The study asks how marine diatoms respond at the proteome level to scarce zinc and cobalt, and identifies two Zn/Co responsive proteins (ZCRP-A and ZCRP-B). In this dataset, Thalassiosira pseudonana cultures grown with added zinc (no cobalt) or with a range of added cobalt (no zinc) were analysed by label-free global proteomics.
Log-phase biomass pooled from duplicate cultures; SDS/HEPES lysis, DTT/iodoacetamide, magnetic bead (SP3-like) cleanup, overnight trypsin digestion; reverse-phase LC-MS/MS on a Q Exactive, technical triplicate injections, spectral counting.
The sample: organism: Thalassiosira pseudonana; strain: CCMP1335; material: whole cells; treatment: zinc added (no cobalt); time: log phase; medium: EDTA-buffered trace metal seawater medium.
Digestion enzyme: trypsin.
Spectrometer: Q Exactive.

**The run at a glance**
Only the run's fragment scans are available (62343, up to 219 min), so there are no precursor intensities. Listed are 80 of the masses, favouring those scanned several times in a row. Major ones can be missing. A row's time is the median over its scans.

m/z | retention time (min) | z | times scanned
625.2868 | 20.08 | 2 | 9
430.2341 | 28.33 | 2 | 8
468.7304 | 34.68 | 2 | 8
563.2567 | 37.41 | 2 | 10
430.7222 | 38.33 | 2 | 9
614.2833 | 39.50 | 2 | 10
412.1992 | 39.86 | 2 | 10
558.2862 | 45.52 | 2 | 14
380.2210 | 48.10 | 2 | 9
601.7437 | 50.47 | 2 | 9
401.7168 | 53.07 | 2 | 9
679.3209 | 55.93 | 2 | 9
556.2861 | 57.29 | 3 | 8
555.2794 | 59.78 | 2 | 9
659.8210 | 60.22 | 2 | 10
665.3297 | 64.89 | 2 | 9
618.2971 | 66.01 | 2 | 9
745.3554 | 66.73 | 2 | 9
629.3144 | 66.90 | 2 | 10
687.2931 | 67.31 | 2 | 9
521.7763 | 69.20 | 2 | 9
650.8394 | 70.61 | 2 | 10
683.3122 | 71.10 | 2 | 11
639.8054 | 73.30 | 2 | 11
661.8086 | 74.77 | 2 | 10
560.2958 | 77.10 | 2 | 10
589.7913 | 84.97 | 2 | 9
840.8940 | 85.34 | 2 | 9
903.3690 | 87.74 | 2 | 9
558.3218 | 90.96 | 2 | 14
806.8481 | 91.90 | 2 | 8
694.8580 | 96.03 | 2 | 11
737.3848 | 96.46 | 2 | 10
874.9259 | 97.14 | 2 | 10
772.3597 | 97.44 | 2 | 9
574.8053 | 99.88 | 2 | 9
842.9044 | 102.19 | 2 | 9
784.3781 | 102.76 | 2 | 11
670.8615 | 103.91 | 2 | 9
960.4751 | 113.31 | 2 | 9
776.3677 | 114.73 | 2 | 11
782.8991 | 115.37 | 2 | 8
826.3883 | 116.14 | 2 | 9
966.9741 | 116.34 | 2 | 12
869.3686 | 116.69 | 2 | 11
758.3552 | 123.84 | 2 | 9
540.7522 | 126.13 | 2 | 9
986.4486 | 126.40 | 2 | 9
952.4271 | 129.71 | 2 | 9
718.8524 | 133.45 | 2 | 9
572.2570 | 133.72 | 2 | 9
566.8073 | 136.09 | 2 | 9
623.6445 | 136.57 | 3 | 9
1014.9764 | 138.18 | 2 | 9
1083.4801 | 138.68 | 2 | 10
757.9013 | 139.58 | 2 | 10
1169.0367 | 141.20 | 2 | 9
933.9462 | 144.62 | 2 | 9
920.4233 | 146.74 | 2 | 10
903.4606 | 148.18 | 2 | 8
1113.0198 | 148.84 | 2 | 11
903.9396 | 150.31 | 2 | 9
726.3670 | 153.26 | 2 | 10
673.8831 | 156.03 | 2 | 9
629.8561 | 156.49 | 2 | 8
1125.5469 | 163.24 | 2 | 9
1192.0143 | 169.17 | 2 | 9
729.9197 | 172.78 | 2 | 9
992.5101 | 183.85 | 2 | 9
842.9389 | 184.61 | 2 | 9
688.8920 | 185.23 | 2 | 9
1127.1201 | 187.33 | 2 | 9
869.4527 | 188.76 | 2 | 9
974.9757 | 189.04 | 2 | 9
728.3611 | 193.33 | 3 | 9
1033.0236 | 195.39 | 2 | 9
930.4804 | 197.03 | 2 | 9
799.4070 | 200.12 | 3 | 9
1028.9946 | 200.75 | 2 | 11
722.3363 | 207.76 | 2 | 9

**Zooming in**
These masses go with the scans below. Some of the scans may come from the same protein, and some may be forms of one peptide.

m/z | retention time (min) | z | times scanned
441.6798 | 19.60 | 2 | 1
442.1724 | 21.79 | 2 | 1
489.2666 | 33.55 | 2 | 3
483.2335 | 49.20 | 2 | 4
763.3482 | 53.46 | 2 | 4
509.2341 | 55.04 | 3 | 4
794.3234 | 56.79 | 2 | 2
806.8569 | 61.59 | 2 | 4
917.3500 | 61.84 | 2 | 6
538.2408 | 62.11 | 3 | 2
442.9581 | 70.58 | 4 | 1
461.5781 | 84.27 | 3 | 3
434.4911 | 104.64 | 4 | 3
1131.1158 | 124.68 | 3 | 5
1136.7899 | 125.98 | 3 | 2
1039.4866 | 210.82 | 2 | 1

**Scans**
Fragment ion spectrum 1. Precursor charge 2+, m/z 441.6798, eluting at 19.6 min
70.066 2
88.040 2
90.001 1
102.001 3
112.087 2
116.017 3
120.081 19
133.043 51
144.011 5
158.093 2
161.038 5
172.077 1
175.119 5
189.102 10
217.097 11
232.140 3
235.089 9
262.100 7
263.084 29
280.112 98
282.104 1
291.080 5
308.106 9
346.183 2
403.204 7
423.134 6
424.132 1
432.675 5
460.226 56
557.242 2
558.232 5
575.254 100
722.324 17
Leading candidate: C[Carbamidomethyl]FDGGNGR
P(correct): 99%
Other candidates: nothing close
Protein: Kazal-like domain-containing protein (THAPSDRAFT_23813, B8C788, Thalassiosira pseudonana)
Peak annotations: 88.040 -> imm. D, 112.087 -> imm. R-NH3, 120.081 -> imm. F, 133.043 -> a1, 158.093 -> y1-NH3, 175.119 -> y1, 232.140 -> y2, 280.112 -> a2, 308.106 -> b2, 346.183 -> y3, 403.204 -> y4, 423.134 -> b3, 432.675 -> parent-H2O(2+), 460.226 -> y5, 557.242 -> y6-H2O, 558.232 -> y6-NH3, 575.254 -> y6, 722.324 -> y7

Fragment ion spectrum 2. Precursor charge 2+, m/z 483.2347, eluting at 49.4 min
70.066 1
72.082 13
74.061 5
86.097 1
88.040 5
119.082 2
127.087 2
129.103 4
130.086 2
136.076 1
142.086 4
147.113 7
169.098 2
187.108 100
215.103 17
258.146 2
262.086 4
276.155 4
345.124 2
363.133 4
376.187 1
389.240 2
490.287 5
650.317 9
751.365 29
Leading candidate: DVTC[Carbamidomethyl]TLEK
P(correct): 99%
Other candidates: nothing close
Protein: Kazal-like domain-containing protein (THAPSDRAFT_23813, B8C788, Thalassiosira pseudonana)
Peak annotations: 72.082 -> imm. V, 74.061 -> imm. T, 86.097 -> imm. L/I, 88.040 -> a1, 129.103 -> y1-H2O, 130.086 -> y1-NH3, 147.113 -> y1, 187.108 -> a2, 215.103 -> b2, 258.146 -> y2-H2O, 262.086 -> TC[Carbamidomethyl] internal, 276.155 -> y2, 345.124 -> TC[Carbamidomethyl]T-H2O internal, 363.133 -> TC[Carbamidomethyl]T internal, 376.187 -> y6(2+), 389.240 -> y3, 490.287 -> y4, 650.317 -> y5, 751.365 -> y6

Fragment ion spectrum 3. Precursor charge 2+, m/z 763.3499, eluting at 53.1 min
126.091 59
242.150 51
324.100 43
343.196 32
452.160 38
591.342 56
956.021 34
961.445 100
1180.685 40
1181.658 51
Leading candidate: YC[Carbamidomethyl]QLPTGEC[Carbamidomethyl]NKR
P(correct): 90%
Other candidates: nothing close
Protein: Kazal-like domain-containing protein (THAPSDRAFT_23813, B8C788, Thalassiosira pseudonana)
Peak annotations: 324.100 -> b2, 452.160 -> b3, 961.445 -> y8

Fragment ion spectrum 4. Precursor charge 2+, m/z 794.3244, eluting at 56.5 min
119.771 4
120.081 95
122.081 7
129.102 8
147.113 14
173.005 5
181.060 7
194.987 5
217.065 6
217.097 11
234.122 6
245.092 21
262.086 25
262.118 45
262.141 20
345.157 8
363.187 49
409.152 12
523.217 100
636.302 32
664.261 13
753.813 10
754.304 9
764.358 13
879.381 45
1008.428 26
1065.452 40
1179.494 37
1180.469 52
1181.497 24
Leading candidate: FNM[Oxidation]NGEDQIC[Carbamidomethyl]TDK
P(correct): 99%
Other candidates: nothing close
Protein: Kazal-like domain-containing protein (THAPSDRAFT_23813, B8C788, Thalassiosira pseudonana)
Peak annotations: 120.081 -> imm. F, 129.102 -> y1-H2O, 147.113 -> y1, 234.122 -> a2, 245.092 -> b2-NH3, 262.086 -> NM[Oxidation] internal, 262.118 -> b2, 262.141 -> y2, 345.157 -> b3-CH4SO, 363.187 -> y3, 409.152 -> b3, 523.217 -> y4, 636.302 -> y5, 764.358 -> y6, 879.381 -> y7, 1008.428 -> y8, 1179.494 -> y10

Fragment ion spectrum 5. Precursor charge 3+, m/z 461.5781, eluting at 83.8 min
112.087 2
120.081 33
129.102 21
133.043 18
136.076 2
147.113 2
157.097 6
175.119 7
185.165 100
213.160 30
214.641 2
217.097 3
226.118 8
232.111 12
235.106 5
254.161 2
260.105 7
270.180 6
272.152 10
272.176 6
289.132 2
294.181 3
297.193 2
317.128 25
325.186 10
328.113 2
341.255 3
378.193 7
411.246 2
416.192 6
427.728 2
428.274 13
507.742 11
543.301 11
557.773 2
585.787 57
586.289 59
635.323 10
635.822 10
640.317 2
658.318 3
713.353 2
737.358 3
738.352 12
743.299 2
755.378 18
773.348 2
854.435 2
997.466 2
Leading candidate: LVGVC[Carbamidomethyl]VPDDRPR
P(correct): 99%
Other candidates: nothing close
Protein: Kazal-like domain-containing protein (THAPSDRAFT_23813, B8C788, Thalassiosira pseudonana)
Peak annotations: 112.087 -> imm. R-NH3, 129.102 -> VG-CO internal, 133.043 -> imm. C(cam), 157.097 -> VG internal, 175.119 -> y1, 185.165 -> a2, 213.160 -> b2, 214.641 -> y3(2+), 232.111 -> VC[Carbamidomethyl]-CO internal, 254.161 -> y2-H2O, 260.105 -> VC[Carbamidomethyl] internal, 270.180 -> b3, 272.152 -> y4(2+), 272.176 -> y2, 317.128 -> GVC[Carbamidomethyl] internal, 328.113 -> PDD internal, 378.193 -> y6(2+), 411.246 -> y3-NH3, 416.192 -> VGVC[Carbamidomethyl] internal, 427.728 -> y7(2+), 428.274 -> y3, 507.742 -> y8(2+), 543.301 -> y4, 585.787 -> y10(2+), 586.289 -> y10(2+) 13C, 635.323 -> y11(2+), 635.822 -> y11(2+) 13C, 640.317 -> y5-H2O, 658.318 -> y5, 737.358 -> y6-H2O, 738.352 -> y6-NH3, 755.378 -> y6, 854.435 -> y7, 997.466 -> y8-NH3

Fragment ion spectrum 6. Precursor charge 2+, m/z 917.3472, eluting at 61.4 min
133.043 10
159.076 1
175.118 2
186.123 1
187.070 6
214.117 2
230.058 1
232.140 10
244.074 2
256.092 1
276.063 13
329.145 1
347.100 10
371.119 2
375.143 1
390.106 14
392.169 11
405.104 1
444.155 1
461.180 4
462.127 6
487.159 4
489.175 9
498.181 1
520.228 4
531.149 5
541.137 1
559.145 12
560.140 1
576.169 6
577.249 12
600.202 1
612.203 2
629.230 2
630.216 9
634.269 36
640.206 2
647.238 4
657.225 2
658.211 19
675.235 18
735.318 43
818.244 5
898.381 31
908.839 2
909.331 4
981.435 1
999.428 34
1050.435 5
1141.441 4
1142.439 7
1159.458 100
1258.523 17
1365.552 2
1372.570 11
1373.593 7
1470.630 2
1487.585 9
Leading candidate: GEC[Carbamidomethyl]DNVC[Carbamidomethyl]TYTGGQC[Carbamidomethyl]GR
P(correct): 99%
Other candidates: nothing close
Protein: a variant or close relative of Kazal-like domain-containing protein (THAPSDRAFT_23813, B8C788, Thalassiosira pseudonana)
Peak annotations: 133.043 -> imm. C(cam), 159.076 -> a2, 175.118 -> y1, 186.123 -> NV-CO internal, 187.070 -> b2, 214.117 -> NV internal, 232.140 -> y2, 276.063 -> C[Carbamidomethyl]D internal, 329.145 -> DNV internal, 347.100 -> b3, 375.143 -> y3-NH3, 390.106 -> C[Carbamidomethyl]DN internal, 392.169 -> y3, 405.104 -> EC[Carbamidomethyl]D internal, 462.127 -> b4, 489.175 -> C[Carbamidomethyl]DNV internal, 520.228 -> y4, 559.145 -> b5-NH3, 576.169 -> b5, 577.249 -> y5, 634.269 -> y6, 647.238 -> a6, 657.225 -> b6-H2O, 658.211 -> b6-NH3, 675.235 -> b6, 735.318 -> y7, 818.244 -> b7-NH3, 898.381 -> y8, 908.839 -> parent-NH3(2+), 999.428 -> y9, 1141.441 -> y10-H2O, 1142.439 -> y10-NH3, 1159.458 -> y10, 1258.523 -> y11, 1372.570 -> y12, 1487.585 -> y13

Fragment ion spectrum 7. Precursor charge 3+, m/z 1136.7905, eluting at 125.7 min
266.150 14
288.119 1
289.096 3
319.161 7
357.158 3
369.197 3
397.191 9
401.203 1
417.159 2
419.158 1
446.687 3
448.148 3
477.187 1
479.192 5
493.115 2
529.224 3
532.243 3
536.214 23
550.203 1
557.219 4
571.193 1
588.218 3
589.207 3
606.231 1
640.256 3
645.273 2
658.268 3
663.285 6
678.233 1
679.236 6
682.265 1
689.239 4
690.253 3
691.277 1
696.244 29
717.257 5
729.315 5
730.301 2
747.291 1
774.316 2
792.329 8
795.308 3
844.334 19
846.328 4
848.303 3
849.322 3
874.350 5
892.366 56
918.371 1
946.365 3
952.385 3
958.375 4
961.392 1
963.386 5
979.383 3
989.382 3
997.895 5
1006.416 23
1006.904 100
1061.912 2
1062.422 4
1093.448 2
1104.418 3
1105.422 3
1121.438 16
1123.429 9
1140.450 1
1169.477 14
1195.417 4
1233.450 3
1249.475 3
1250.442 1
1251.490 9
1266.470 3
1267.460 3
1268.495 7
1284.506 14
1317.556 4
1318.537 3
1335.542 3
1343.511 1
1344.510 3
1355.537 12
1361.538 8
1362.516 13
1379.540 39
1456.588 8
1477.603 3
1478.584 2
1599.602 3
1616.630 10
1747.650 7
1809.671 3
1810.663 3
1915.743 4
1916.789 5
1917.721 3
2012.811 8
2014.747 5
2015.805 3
Leading candidate: IATDMMEGNC[Carbamidomethyl]QQP[Oxidation]PAMC[Carbamidomethyl]TADYNPVC[Carbamidomethyl]GC[Carbamidomethyl]DGK as its M+1 isotope
P(correct): 90%
Other candidates: nothing close
Protein: Kazal-like domain-containing protein (THAPSDRAFT_23813, B8C788, Thalassiosira pseudonana)
Peak annotations: 288.119 -> ATD internal, 289.096 -> C[Carbamidomethyl]Q internal, 319.161 -> y3, 357.158 -> PVC[Carbamidomethyl] internal, 401.203 -> b4, 417.159 -> C[Carbamidomethyl]QQ internal, 419.158 -> ATDM internal, 446.687 -> y8(2+), 448.148 -> C[Carbamidomethyl]TAD internal, 479.192 -> y4, 493.115 -> C[Carbamidomethyl]GC[Carbamidomethyl]D internal, 532.243 -> b5, 536.214 -> y5, 645.273 -> b6-H2O, 663.285 -> b6, 678.233 -> y6-H2O, 679.236 -> y6-H2O 13C, 689.239 -> PVC[Carbamidomethyl]GC[Carbamidomethyl]D internal, 696.244 -> y6, 774.316 -> b7-H2O, 792.329 -> b7, 795.308 -> y7, 874.350 -> y8-H2O, 892.366 -> y8, 946.365 -> b9-NH3, 958.375 -> y17(2+), 963.386 -> b9, 989.382 -> y9-NH3, 1006.416 -> y9, 1105.422 -> b10-H2O, 1123.429 -> b10, 1169.477 -> y10, 1251.490 -> b11, 1266.470 -> y11-H2O, 1267.460 -> y11-NH3, 1284.506 -> y11, 1355.537 -> y12, 1361.538 -> b12-H2O, 1362.516 -> b12-NH3, 1379.540 -> b12, 1456.588 -> y13, 1599.602 -> y14-NH3, 1616.630 -> y14, 1747.650 -> y15, 1915.743 -> y17

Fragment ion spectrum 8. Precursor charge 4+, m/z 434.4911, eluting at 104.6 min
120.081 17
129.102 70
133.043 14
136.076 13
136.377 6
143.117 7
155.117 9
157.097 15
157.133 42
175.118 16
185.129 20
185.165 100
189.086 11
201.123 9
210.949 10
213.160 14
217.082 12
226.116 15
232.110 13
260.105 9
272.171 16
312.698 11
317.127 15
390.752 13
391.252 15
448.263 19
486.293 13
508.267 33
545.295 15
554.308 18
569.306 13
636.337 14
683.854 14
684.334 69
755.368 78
Relative to scan 5, the neutral mass is about 352.22 Da heavier. Shared peaks include scan 5's b2 and y1. Moved by the same mass, divided by the ion's charge: that scan's y3(2+) to 390.752 (y6(2+) here), y4(2+) to 448.263 (y7(2+) here), y6(2+) to 554.308 (y9(2+) here), y8(2+) to 683.854 (y11(2+) here).
Leading candidate: LVGVC[Carbamidomethyl]VPDDRPRPVR
P(correct): 99%
Other candidates: nothing close
Protein: Kazal-like domain-containing protein (THAPSDRAFT_23813, B8C788, Thalassiosira pseudonana)
Peak annotations: 133.043 -> imm. C(cam), 175.118 -> y1, 185.165 -> a2, 213.160 -> b2, 312.698 -> y5(2+), 317.127 -> GVC[Carbamidomethyl] internal, 390.752 -> y6(2+), 448.263 -> y7(2+), 508.267 -> y13(3+), 545.295 -> y9-H2O(2+), 554.308 -> y9(2+), 683.854 -> y11(2+)

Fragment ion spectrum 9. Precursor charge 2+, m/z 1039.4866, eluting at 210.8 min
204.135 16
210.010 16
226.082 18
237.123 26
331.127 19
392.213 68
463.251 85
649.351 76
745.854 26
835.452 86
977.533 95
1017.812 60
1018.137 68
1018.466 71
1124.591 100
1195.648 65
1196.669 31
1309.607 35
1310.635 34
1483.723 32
Leading candidate: TYSNEC[Carbamidomethyl]QAFAASVSVASTGK
P(correct): 90%
Other candidates: nothing close
Protein: Kazal-like domain-containing protein (THAPSDRAFT_23813, B8C788, Thalassiosira pseudonana)
Peak annotations: 204.135 -> y2, 237.123 -> a2, 331.127 -> SNE internal, 392.213 -> y4, 463.251 -> y5, 649.351 -> y7, 835.452 -> y9, 977.533 -> y11, 1124.591 -> y12, 1195.648 -> y13, 1483.723 -> y15

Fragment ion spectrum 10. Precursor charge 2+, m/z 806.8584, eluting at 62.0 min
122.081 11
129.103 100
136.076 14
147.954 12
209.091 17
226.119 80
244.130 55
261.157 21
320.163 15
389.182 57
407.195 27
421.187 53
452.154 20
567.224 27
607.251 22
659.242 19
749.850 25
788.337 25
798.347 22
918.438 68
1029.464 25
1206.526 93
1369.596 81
Leading candidate: DKYC[Carbamidomethyl]QLPTGEC[Carbamidomethyl]NK
P(correct): 98%
Other candidates: nothing close
Protein: Kazal-like domain-containing protein (THAPSDRAFT_23813, B8C788, Thalassiosira pseudonana)
Peak annotations: 129.103 -> y1-H2O, 136.076 -> imm. Y, 226.119 -> b2-H2O, 244.130 -> b2, 261.157 -> y2, 389.182 -> b3-H2O, 407.195 -> b3, 421.187 -> y3, 567.224 -> b4, 607.251 -> y5, 659.242 -> PTGEC[Carbamidomethyl]N internal, 798.347 -> parent-NH3(2+), 918.438 -> y8, 1029.464 -> y9-NH3, 1206.526 -> y10, 1369.596 -> y11

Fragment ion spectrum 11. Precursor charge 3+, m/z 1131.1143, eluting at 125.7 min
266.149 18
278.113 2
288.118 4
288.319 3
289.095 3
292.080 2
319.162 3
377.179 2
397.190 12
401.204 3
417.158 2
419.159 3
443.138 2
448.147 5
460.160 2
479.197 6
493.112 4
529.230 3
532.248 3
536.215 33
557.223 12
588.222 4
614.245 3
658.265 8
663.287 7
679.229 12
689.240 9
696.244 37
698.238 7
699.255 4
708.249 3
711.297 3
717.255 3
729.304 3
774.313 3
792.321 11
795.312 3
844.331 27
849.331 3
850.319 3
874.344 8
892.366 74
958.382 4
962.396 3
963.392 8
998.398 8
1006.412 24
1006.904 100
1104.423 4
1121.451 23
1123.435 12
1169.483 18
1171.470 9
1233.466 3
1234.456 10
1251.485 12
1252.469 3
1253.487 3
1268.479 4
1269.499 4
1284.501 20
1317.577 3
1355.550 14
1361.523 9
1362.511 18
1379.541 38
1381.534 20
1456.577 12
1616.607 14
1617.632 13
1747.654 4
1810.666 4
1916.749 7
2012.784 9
Leading candidate: IATDMMEGNC[Carbamidomethyl]QQPPAMC[Carbamidomethyl]TADYNPVC[Carbamidomethyl]GC[Carbamidomethyl]DGK
P(correct): 99%
Other candidates: nothing close
Protein: Kazal-like domain-containing protein (THAPSDRAFT_23813, B8C788, Thalassiosira pseudonana)
Peak annotations: 266.149 -> PPA internal, 278.113 -> YN internal, 288.118 -> ATD internal, 289.095 -> C[Carbamidomethyl]Q internal, 292.080 -> MC[Carbamidomethyl] internal, 319.162 -> y3, 397.190 -> PPAM internal, 401.204 -> b4, 417.158 -> C[Carbamidomethyl]QQ internal, 419.159 -> ATDM internal, 448.147 -> C[Carbamidomethyl]TAD internal, 460.160 -> GNC[Carbamidomethyl]Q internal, 479.197 -> y4, 532.248 -> b5, 536.215 -> y5, 557.223 -> PPAMC[Carbamidomethyl] internal, 663.287 -> b6, 679.229 -> y6-NH3, 689.240 -> PVC[Carbamidomethyl]GC[Carbamidomethyl]D internal, 696.244 -> y6, 774.313 -> b7-H2O, 792.321 -> b7, 795.312 -> y7, 874.344 -> y15(2+), 892.366 -> y8, 958.382 -> y17(2+), 963.392 -> b9, 998.398 -> y18-NH3(2+), 1006.412 -> y9, 1006.904 -> y18(2+), 1123.435 -> b10, 1169.483 -> y10, 1233.466 -> b11-H2O, 1234.456 -> b11-NH3, 1251.485 -> b11, 1284.501 -> y11, 1355.550 -> y12, 1361.523 -> b12-H2O, 1362.511 -> b12-NH3, 1379.541 -> b12, 1456.577 -> y13, 1616.607 -> y14, 1747.654 -> y15, 2012.784 -> y18

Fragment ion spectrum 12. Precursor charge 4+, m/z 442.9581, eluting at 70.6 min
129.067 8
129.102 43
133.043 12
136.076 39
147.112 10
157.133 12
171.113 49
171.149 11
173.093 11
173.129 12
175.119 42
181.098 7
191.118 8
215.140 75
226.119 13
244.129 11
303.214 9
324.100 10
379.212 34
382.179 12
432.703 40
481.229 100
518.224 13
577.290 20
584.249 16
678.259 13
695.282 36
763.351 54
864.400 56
Against scan 10, this peptide measures about 156.10 Da heavier. Shared peaks include that scan's b2. Moved by the same mass: scan 10's y3 to 577.290 (y4 here), y5 to 763.351 (y6 here).
Leading candidate: DKYC[Carbamidomethyl]QLPTGEC[Carbamidomethyl]NKR
P(correct): 98%
Other candidates: nothing close
Protein: Kazal-like domain-containing protein (THAPSDRAFT_23813, B8C788, Thalassiosira pseudonana)
Peak annotations: 133.043 -> imm. C(cam), 136.076 -> imm. Y, 175.119 -> y1, 226.119 -> b2-H2O, 244.129 -> b2, 303.214 -> y2, 324.100 -> YC[Carbamidomethyl] internal, 382.179 -> y6(2+), 432.703 -> y7(2+), 481.229 -> y8(2+), 577.290 -> y4, 678.259 -> b5-NH3, 695.282 -> b5, 763.351 -> y6, 864.400 -> y7

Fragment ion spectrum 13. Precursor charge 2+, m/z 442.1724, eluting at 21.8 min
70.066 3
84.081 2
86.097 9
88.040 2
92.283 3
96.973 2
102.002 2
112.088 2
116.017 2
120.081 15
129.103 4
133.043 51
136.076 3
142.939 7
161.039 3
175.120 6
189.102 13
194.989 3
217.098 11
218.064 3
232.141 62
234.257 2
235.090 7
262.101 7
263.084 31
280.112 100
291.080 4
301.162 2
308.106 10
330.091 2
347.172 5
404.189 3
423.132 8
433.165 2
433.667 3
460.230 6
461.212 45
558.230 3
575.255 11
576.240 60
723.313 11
Compared with scan 1, the neutral mass is about 0.99 Da heavier. Shared peaks include scan 1's b2, b3, y1 and y2. Moved by the same mass: that scan's y3 to 347.172, y4 to 404.189, y5 to 461.212, y6 to 576.240, y7 to 723.313.
Leading candidate: C[Carbamidomethyl]FDGGN[Deamidated]GR
P(correct): 99%
Other candidates: nothing close
Protein: Kazal-like domain-containing protein (THAPSDRAFT_23813, B8C788, Thalassiosira pseudonana)
Peak annotations: 88.040 -> imm. D, 112.088 -> imm. R-NH3, 120.081 -> imm. F, 133.043 -> a1, 175.120 -> y1, 232.141 -> y2, 280.112 -> a2, 308.106 -> b2, 347.172 -> y3, 404.189 -> y4, 423.132 -> b3, 433.165 -> parent-H2O(2+), 433.667 -> parent-NH3(2+), 461.212 -> y5, 558.230 -> y6-H2O, 576.240 -> y6, 723.313 -> y7

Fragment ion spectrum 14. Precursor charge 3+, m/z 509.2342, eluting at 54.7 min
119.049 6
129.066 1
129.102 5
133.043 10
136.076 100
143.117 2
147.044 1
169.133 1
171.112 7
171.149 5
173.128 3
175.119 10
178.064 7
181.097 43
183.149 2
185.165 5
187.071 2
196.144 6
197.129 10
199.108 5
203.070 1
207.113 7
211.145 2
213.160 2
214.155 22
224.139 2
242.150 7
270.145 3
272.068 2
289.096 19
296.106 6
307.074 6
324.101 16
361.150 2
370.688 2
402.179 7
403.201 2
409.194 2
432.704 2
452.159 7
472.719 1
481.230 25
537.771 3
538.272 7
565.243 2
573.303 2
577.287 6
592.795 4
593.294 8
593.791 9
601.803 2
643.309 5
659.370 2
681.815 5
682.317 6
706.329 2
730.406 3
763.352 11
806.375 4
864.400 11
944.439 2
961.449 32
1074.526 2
Same neutral mass as scan 3, in a different charge state, but 2 min later. Shared peaks include scan 3's b2, b3 and y8.
Leading candidate: YC[Carbamidomethyl]QLPTGEC[Carbamidomethyl]NKR
P(correct): 99%
Other candidates: nothing close
Protein: Kazal-like domain-containing protein (THAPSDRAFT_23813, B8C788, Thalassiosira pseudonana)
Peak annotations: 133.043 -> imm. C(cam), 136.076 -> imm. Y, 171.112 -> PT-CO internal, 175.119 -> y1, 181.097 -> PT-H2O internal, 183.149 -> LP-CO internal, 187.071 -> GE internal, 199.108 -> PT internal, 211.145 -> LP internal, 214.155 -> QL-CO internal, 242.150 -> QL internal, 289.096 -> C[Carbamidomethyl]Q internal, 296.106 -> a2, 324.101 -> b2, 402.179 -> C[Carbamidomethyl]QL internal, 432.704 -> y7(2+), 452.159 -> b3, 472.719 -> y8-NH3(2+), 481.230 -> y8(2+), 537.771 -> y9(2+), 565.243 -> b4, 577.287 -> y4, 592.795 -> y10-H2O(2+), 601.803 -> y10(2+), 681.815 -> y11(2+), 682.317 -> y11(2+) 13C, 706.329 -> y5, 763.352 -> parent(2+), 864.400 -> y7, 961.449 -> y8, 1074.526 -> y9

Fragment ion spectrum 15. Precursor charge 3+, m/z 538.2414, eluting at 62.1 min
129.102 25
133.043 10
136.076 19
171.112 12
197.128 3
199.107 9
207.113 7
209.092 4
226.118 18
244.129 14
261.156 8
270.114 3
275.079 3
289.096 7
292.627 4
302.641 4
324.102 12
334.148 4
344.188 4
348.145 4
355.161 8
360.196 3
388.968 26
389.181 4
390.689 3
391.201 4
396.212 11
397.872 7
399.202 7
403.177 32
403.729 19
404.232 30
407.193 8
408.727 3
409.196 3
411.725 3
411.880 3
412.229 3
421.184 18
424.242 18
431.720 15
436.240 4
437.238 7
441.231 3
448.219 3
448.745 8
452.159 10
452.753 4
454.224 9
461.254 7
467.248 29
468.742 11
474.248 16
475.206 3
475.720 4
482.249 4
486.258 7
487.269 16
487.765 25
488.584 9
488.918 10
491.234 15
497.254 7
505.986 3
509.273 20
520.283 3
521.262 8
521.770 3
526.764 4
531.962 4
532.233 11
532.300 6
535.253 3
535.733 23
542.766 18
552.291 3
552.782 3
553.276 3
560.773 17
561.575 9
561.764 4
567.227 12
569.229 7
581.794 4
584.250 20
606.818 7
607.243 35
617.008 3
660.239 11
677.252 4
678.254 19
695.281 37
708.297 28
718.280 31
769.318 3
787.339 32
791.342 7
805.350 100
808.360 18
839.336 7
The same neutral mass as scan 10, at another charge and at about the same time. Shared peaks include scan 10's b2, b3, b4, y2, y3 and y5.
Leading candidate: DKYC[Carbamidomethyl]QLPTGEC[Carbamidomethyl]NK
P(correct): 99%
Other candidates: nothing close
Protein: Kazal-like domain-containing protein (THAPSDRAFT_23813, B8C788, Thalassiosira pseudonana)
Peak annotations: 129.102 -> y1-H2O, 133.043 -> imm. C(cam), 136.076 -> imm. Y, 226.118 -> b2-H2O, 244.129 -> b2, 261.156 -> y2, 348.145 -> b5(2+), 389.181 -> b3-H2O, 403.177 -> y7(2+), 407.193 -> b3, 421.184 -> y3, 452.159 -> YC[Carbamidomethyl]Q internal, 532.233 -> parent-H2O(3+), 567.227 -> b4, 607.243 -> y5, 678.254 -> b5-NH3, 695.281 -> b5, 708.297 -> y6, 787.339 -> y7-H2O, 791.342 -> b6-NH3, 805.350 -> y7, 808.360 -> b6

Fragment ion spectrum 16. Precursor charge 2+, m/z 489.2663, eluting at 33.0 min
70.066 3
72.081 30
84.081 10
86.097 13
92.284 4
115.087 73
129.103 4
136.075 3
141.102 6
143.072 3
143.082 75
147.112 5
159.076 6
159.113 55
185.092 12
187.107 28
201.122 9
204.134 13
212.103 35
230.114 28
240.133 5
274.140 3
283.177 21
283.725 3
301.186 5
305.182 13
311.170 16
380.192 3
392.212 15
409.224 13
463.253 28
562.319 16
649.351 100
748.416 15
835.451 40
Against scan 9, this peptide measures about 1100.44 Da lighter. Shared peaks include that scan's y2, y4, y5, y7 and y9.
Leading candidate: AASVSVASTGK
P(correct): 99%
Other candidates: nothing close
Protein: Kazal-like domain-containing protein (THAPSDRAFT_23813, B8C788, Thalassiosira pseudonana)
Peak annotations: 72.081 -> imm. V, 84.081 -> imm. K-NH3, 115.087 -> a2, 129.103 -> y1-H2O, 143.082 -> b2, 147.112 -> y1, 159.076 -> AS internal, 187.107 -> y2-NH3, 204.134 -> y2, 212.103 -> b3-H2O, 230.114 -> b3, 274.140 -> SVS internal, 305.182 -> y3, 311.170 -> b4-H2O, 392.212 -> y4, 409.224 -> y9-H2O(2+), 463.253 -> y5, 562.319 -> y6, 649.351 -> y7, 748.416 -> y8, 835.451 -> y9

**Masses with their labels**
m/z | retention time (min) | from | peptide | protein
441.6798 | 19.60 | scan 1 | C[Carbamidomethyl]FDGGNGR | Kazal-like domain-containing protein (B8C788)
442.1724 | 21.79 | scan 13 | C[Carbamidomethyl]FDGGN[Deamidated]GR | Kazal-like domain-containing protein (B8C788)
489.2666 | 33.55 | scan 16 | AASVSVASTGK | Kazal-like domain-containing protein (B8C788)
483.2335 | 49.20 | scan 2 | DVTC[Carbamidomethyl]TLEK | Kazal-like domain-containing protein (B8C788)
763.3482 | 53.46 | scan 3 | YC[Carbamidomethyl]QLPTGEC[Carbamidomethyl]NKR | Kazal-like domain-containing protein (B8C788)
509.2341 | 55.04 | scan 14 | YC[Carbamidomethyl]QLPTGEC[Carbamidomethyl]NKR | Kazal-like domain-containing protein (B8C788)
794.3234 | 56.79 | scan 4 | FNM[Oxidation]NGEDQIC[Carbamidomethyl]TDK | Kazal-like domain-containing protein (B8C788)
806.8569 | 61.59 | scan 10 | DKYC[Carbamidomethyl]QLPTGEC[Carbamidomethyl]NK | Kazal-like domain-containing protein (B8C788)
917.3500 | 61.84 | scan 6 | GEC[Carbamidomethyl]DNVC[Carbamidomethyl]TYTGGQC[Carbamidomethyl]GR | a variant or close relative of Kazal-like domain-containing protein (B8C788)
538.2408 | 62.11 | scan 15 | DKYC[Carbamidomethyl]QLPTGEC[Carbamidomethyl]NK | Kazal-like domain-containing protein (B8C788)
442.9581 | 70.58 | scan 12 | DKYC[Carbamidomethyl]QLPTGEC[Carbamidomethyl]NKR | Kazal-like domain-containing protein (B8C788)
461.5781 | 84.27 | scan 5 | LVGVC[Carbamidomethyl]VPDDRPR | Kazal-like domain-containing protein (B8C788)
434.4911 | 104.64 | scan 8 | LVGVC[Carbamidomethyl]VPDDRPRPVR | Kazal-like domain-containing protein (B8C788)
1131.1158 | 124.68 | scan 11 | IATDMMEGNC[Carbamidomethyl]QQPPAMC[Carbamidomethyl]TADYNPVC[Carbamidomethyl]GC[Carbamidomethyl]DGK | Kazal-like domain-containing protein (B8C788)
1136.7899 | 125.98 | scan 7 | IATDMMEGNC[Carbamidomethyl]QQP[Oxidation]PAMC[Carbamidomethyl]TADYNPVC[Carbamidomethyl]GC[Carbamidomethyl]DGK as its M+1 isotope | Kazal-like domain-containing protein (B8C788)
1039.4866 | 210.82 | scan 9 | TYSNEC[Carbamidomethyl]QAFAASVSVASTGK | Kazal-like domain-containing protein (B8C788)

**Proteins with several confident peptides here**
- Scans 1, 2, 3, 4, 5, 6, 7, 8, 9, 10, 11, 12, 13, 14, 15 and 16: 12 peptides of Kazal-like domain-containing protein (THAPSDRAFT_23813, B8C788, Thalassiosira pseudonana) or of its close relatives.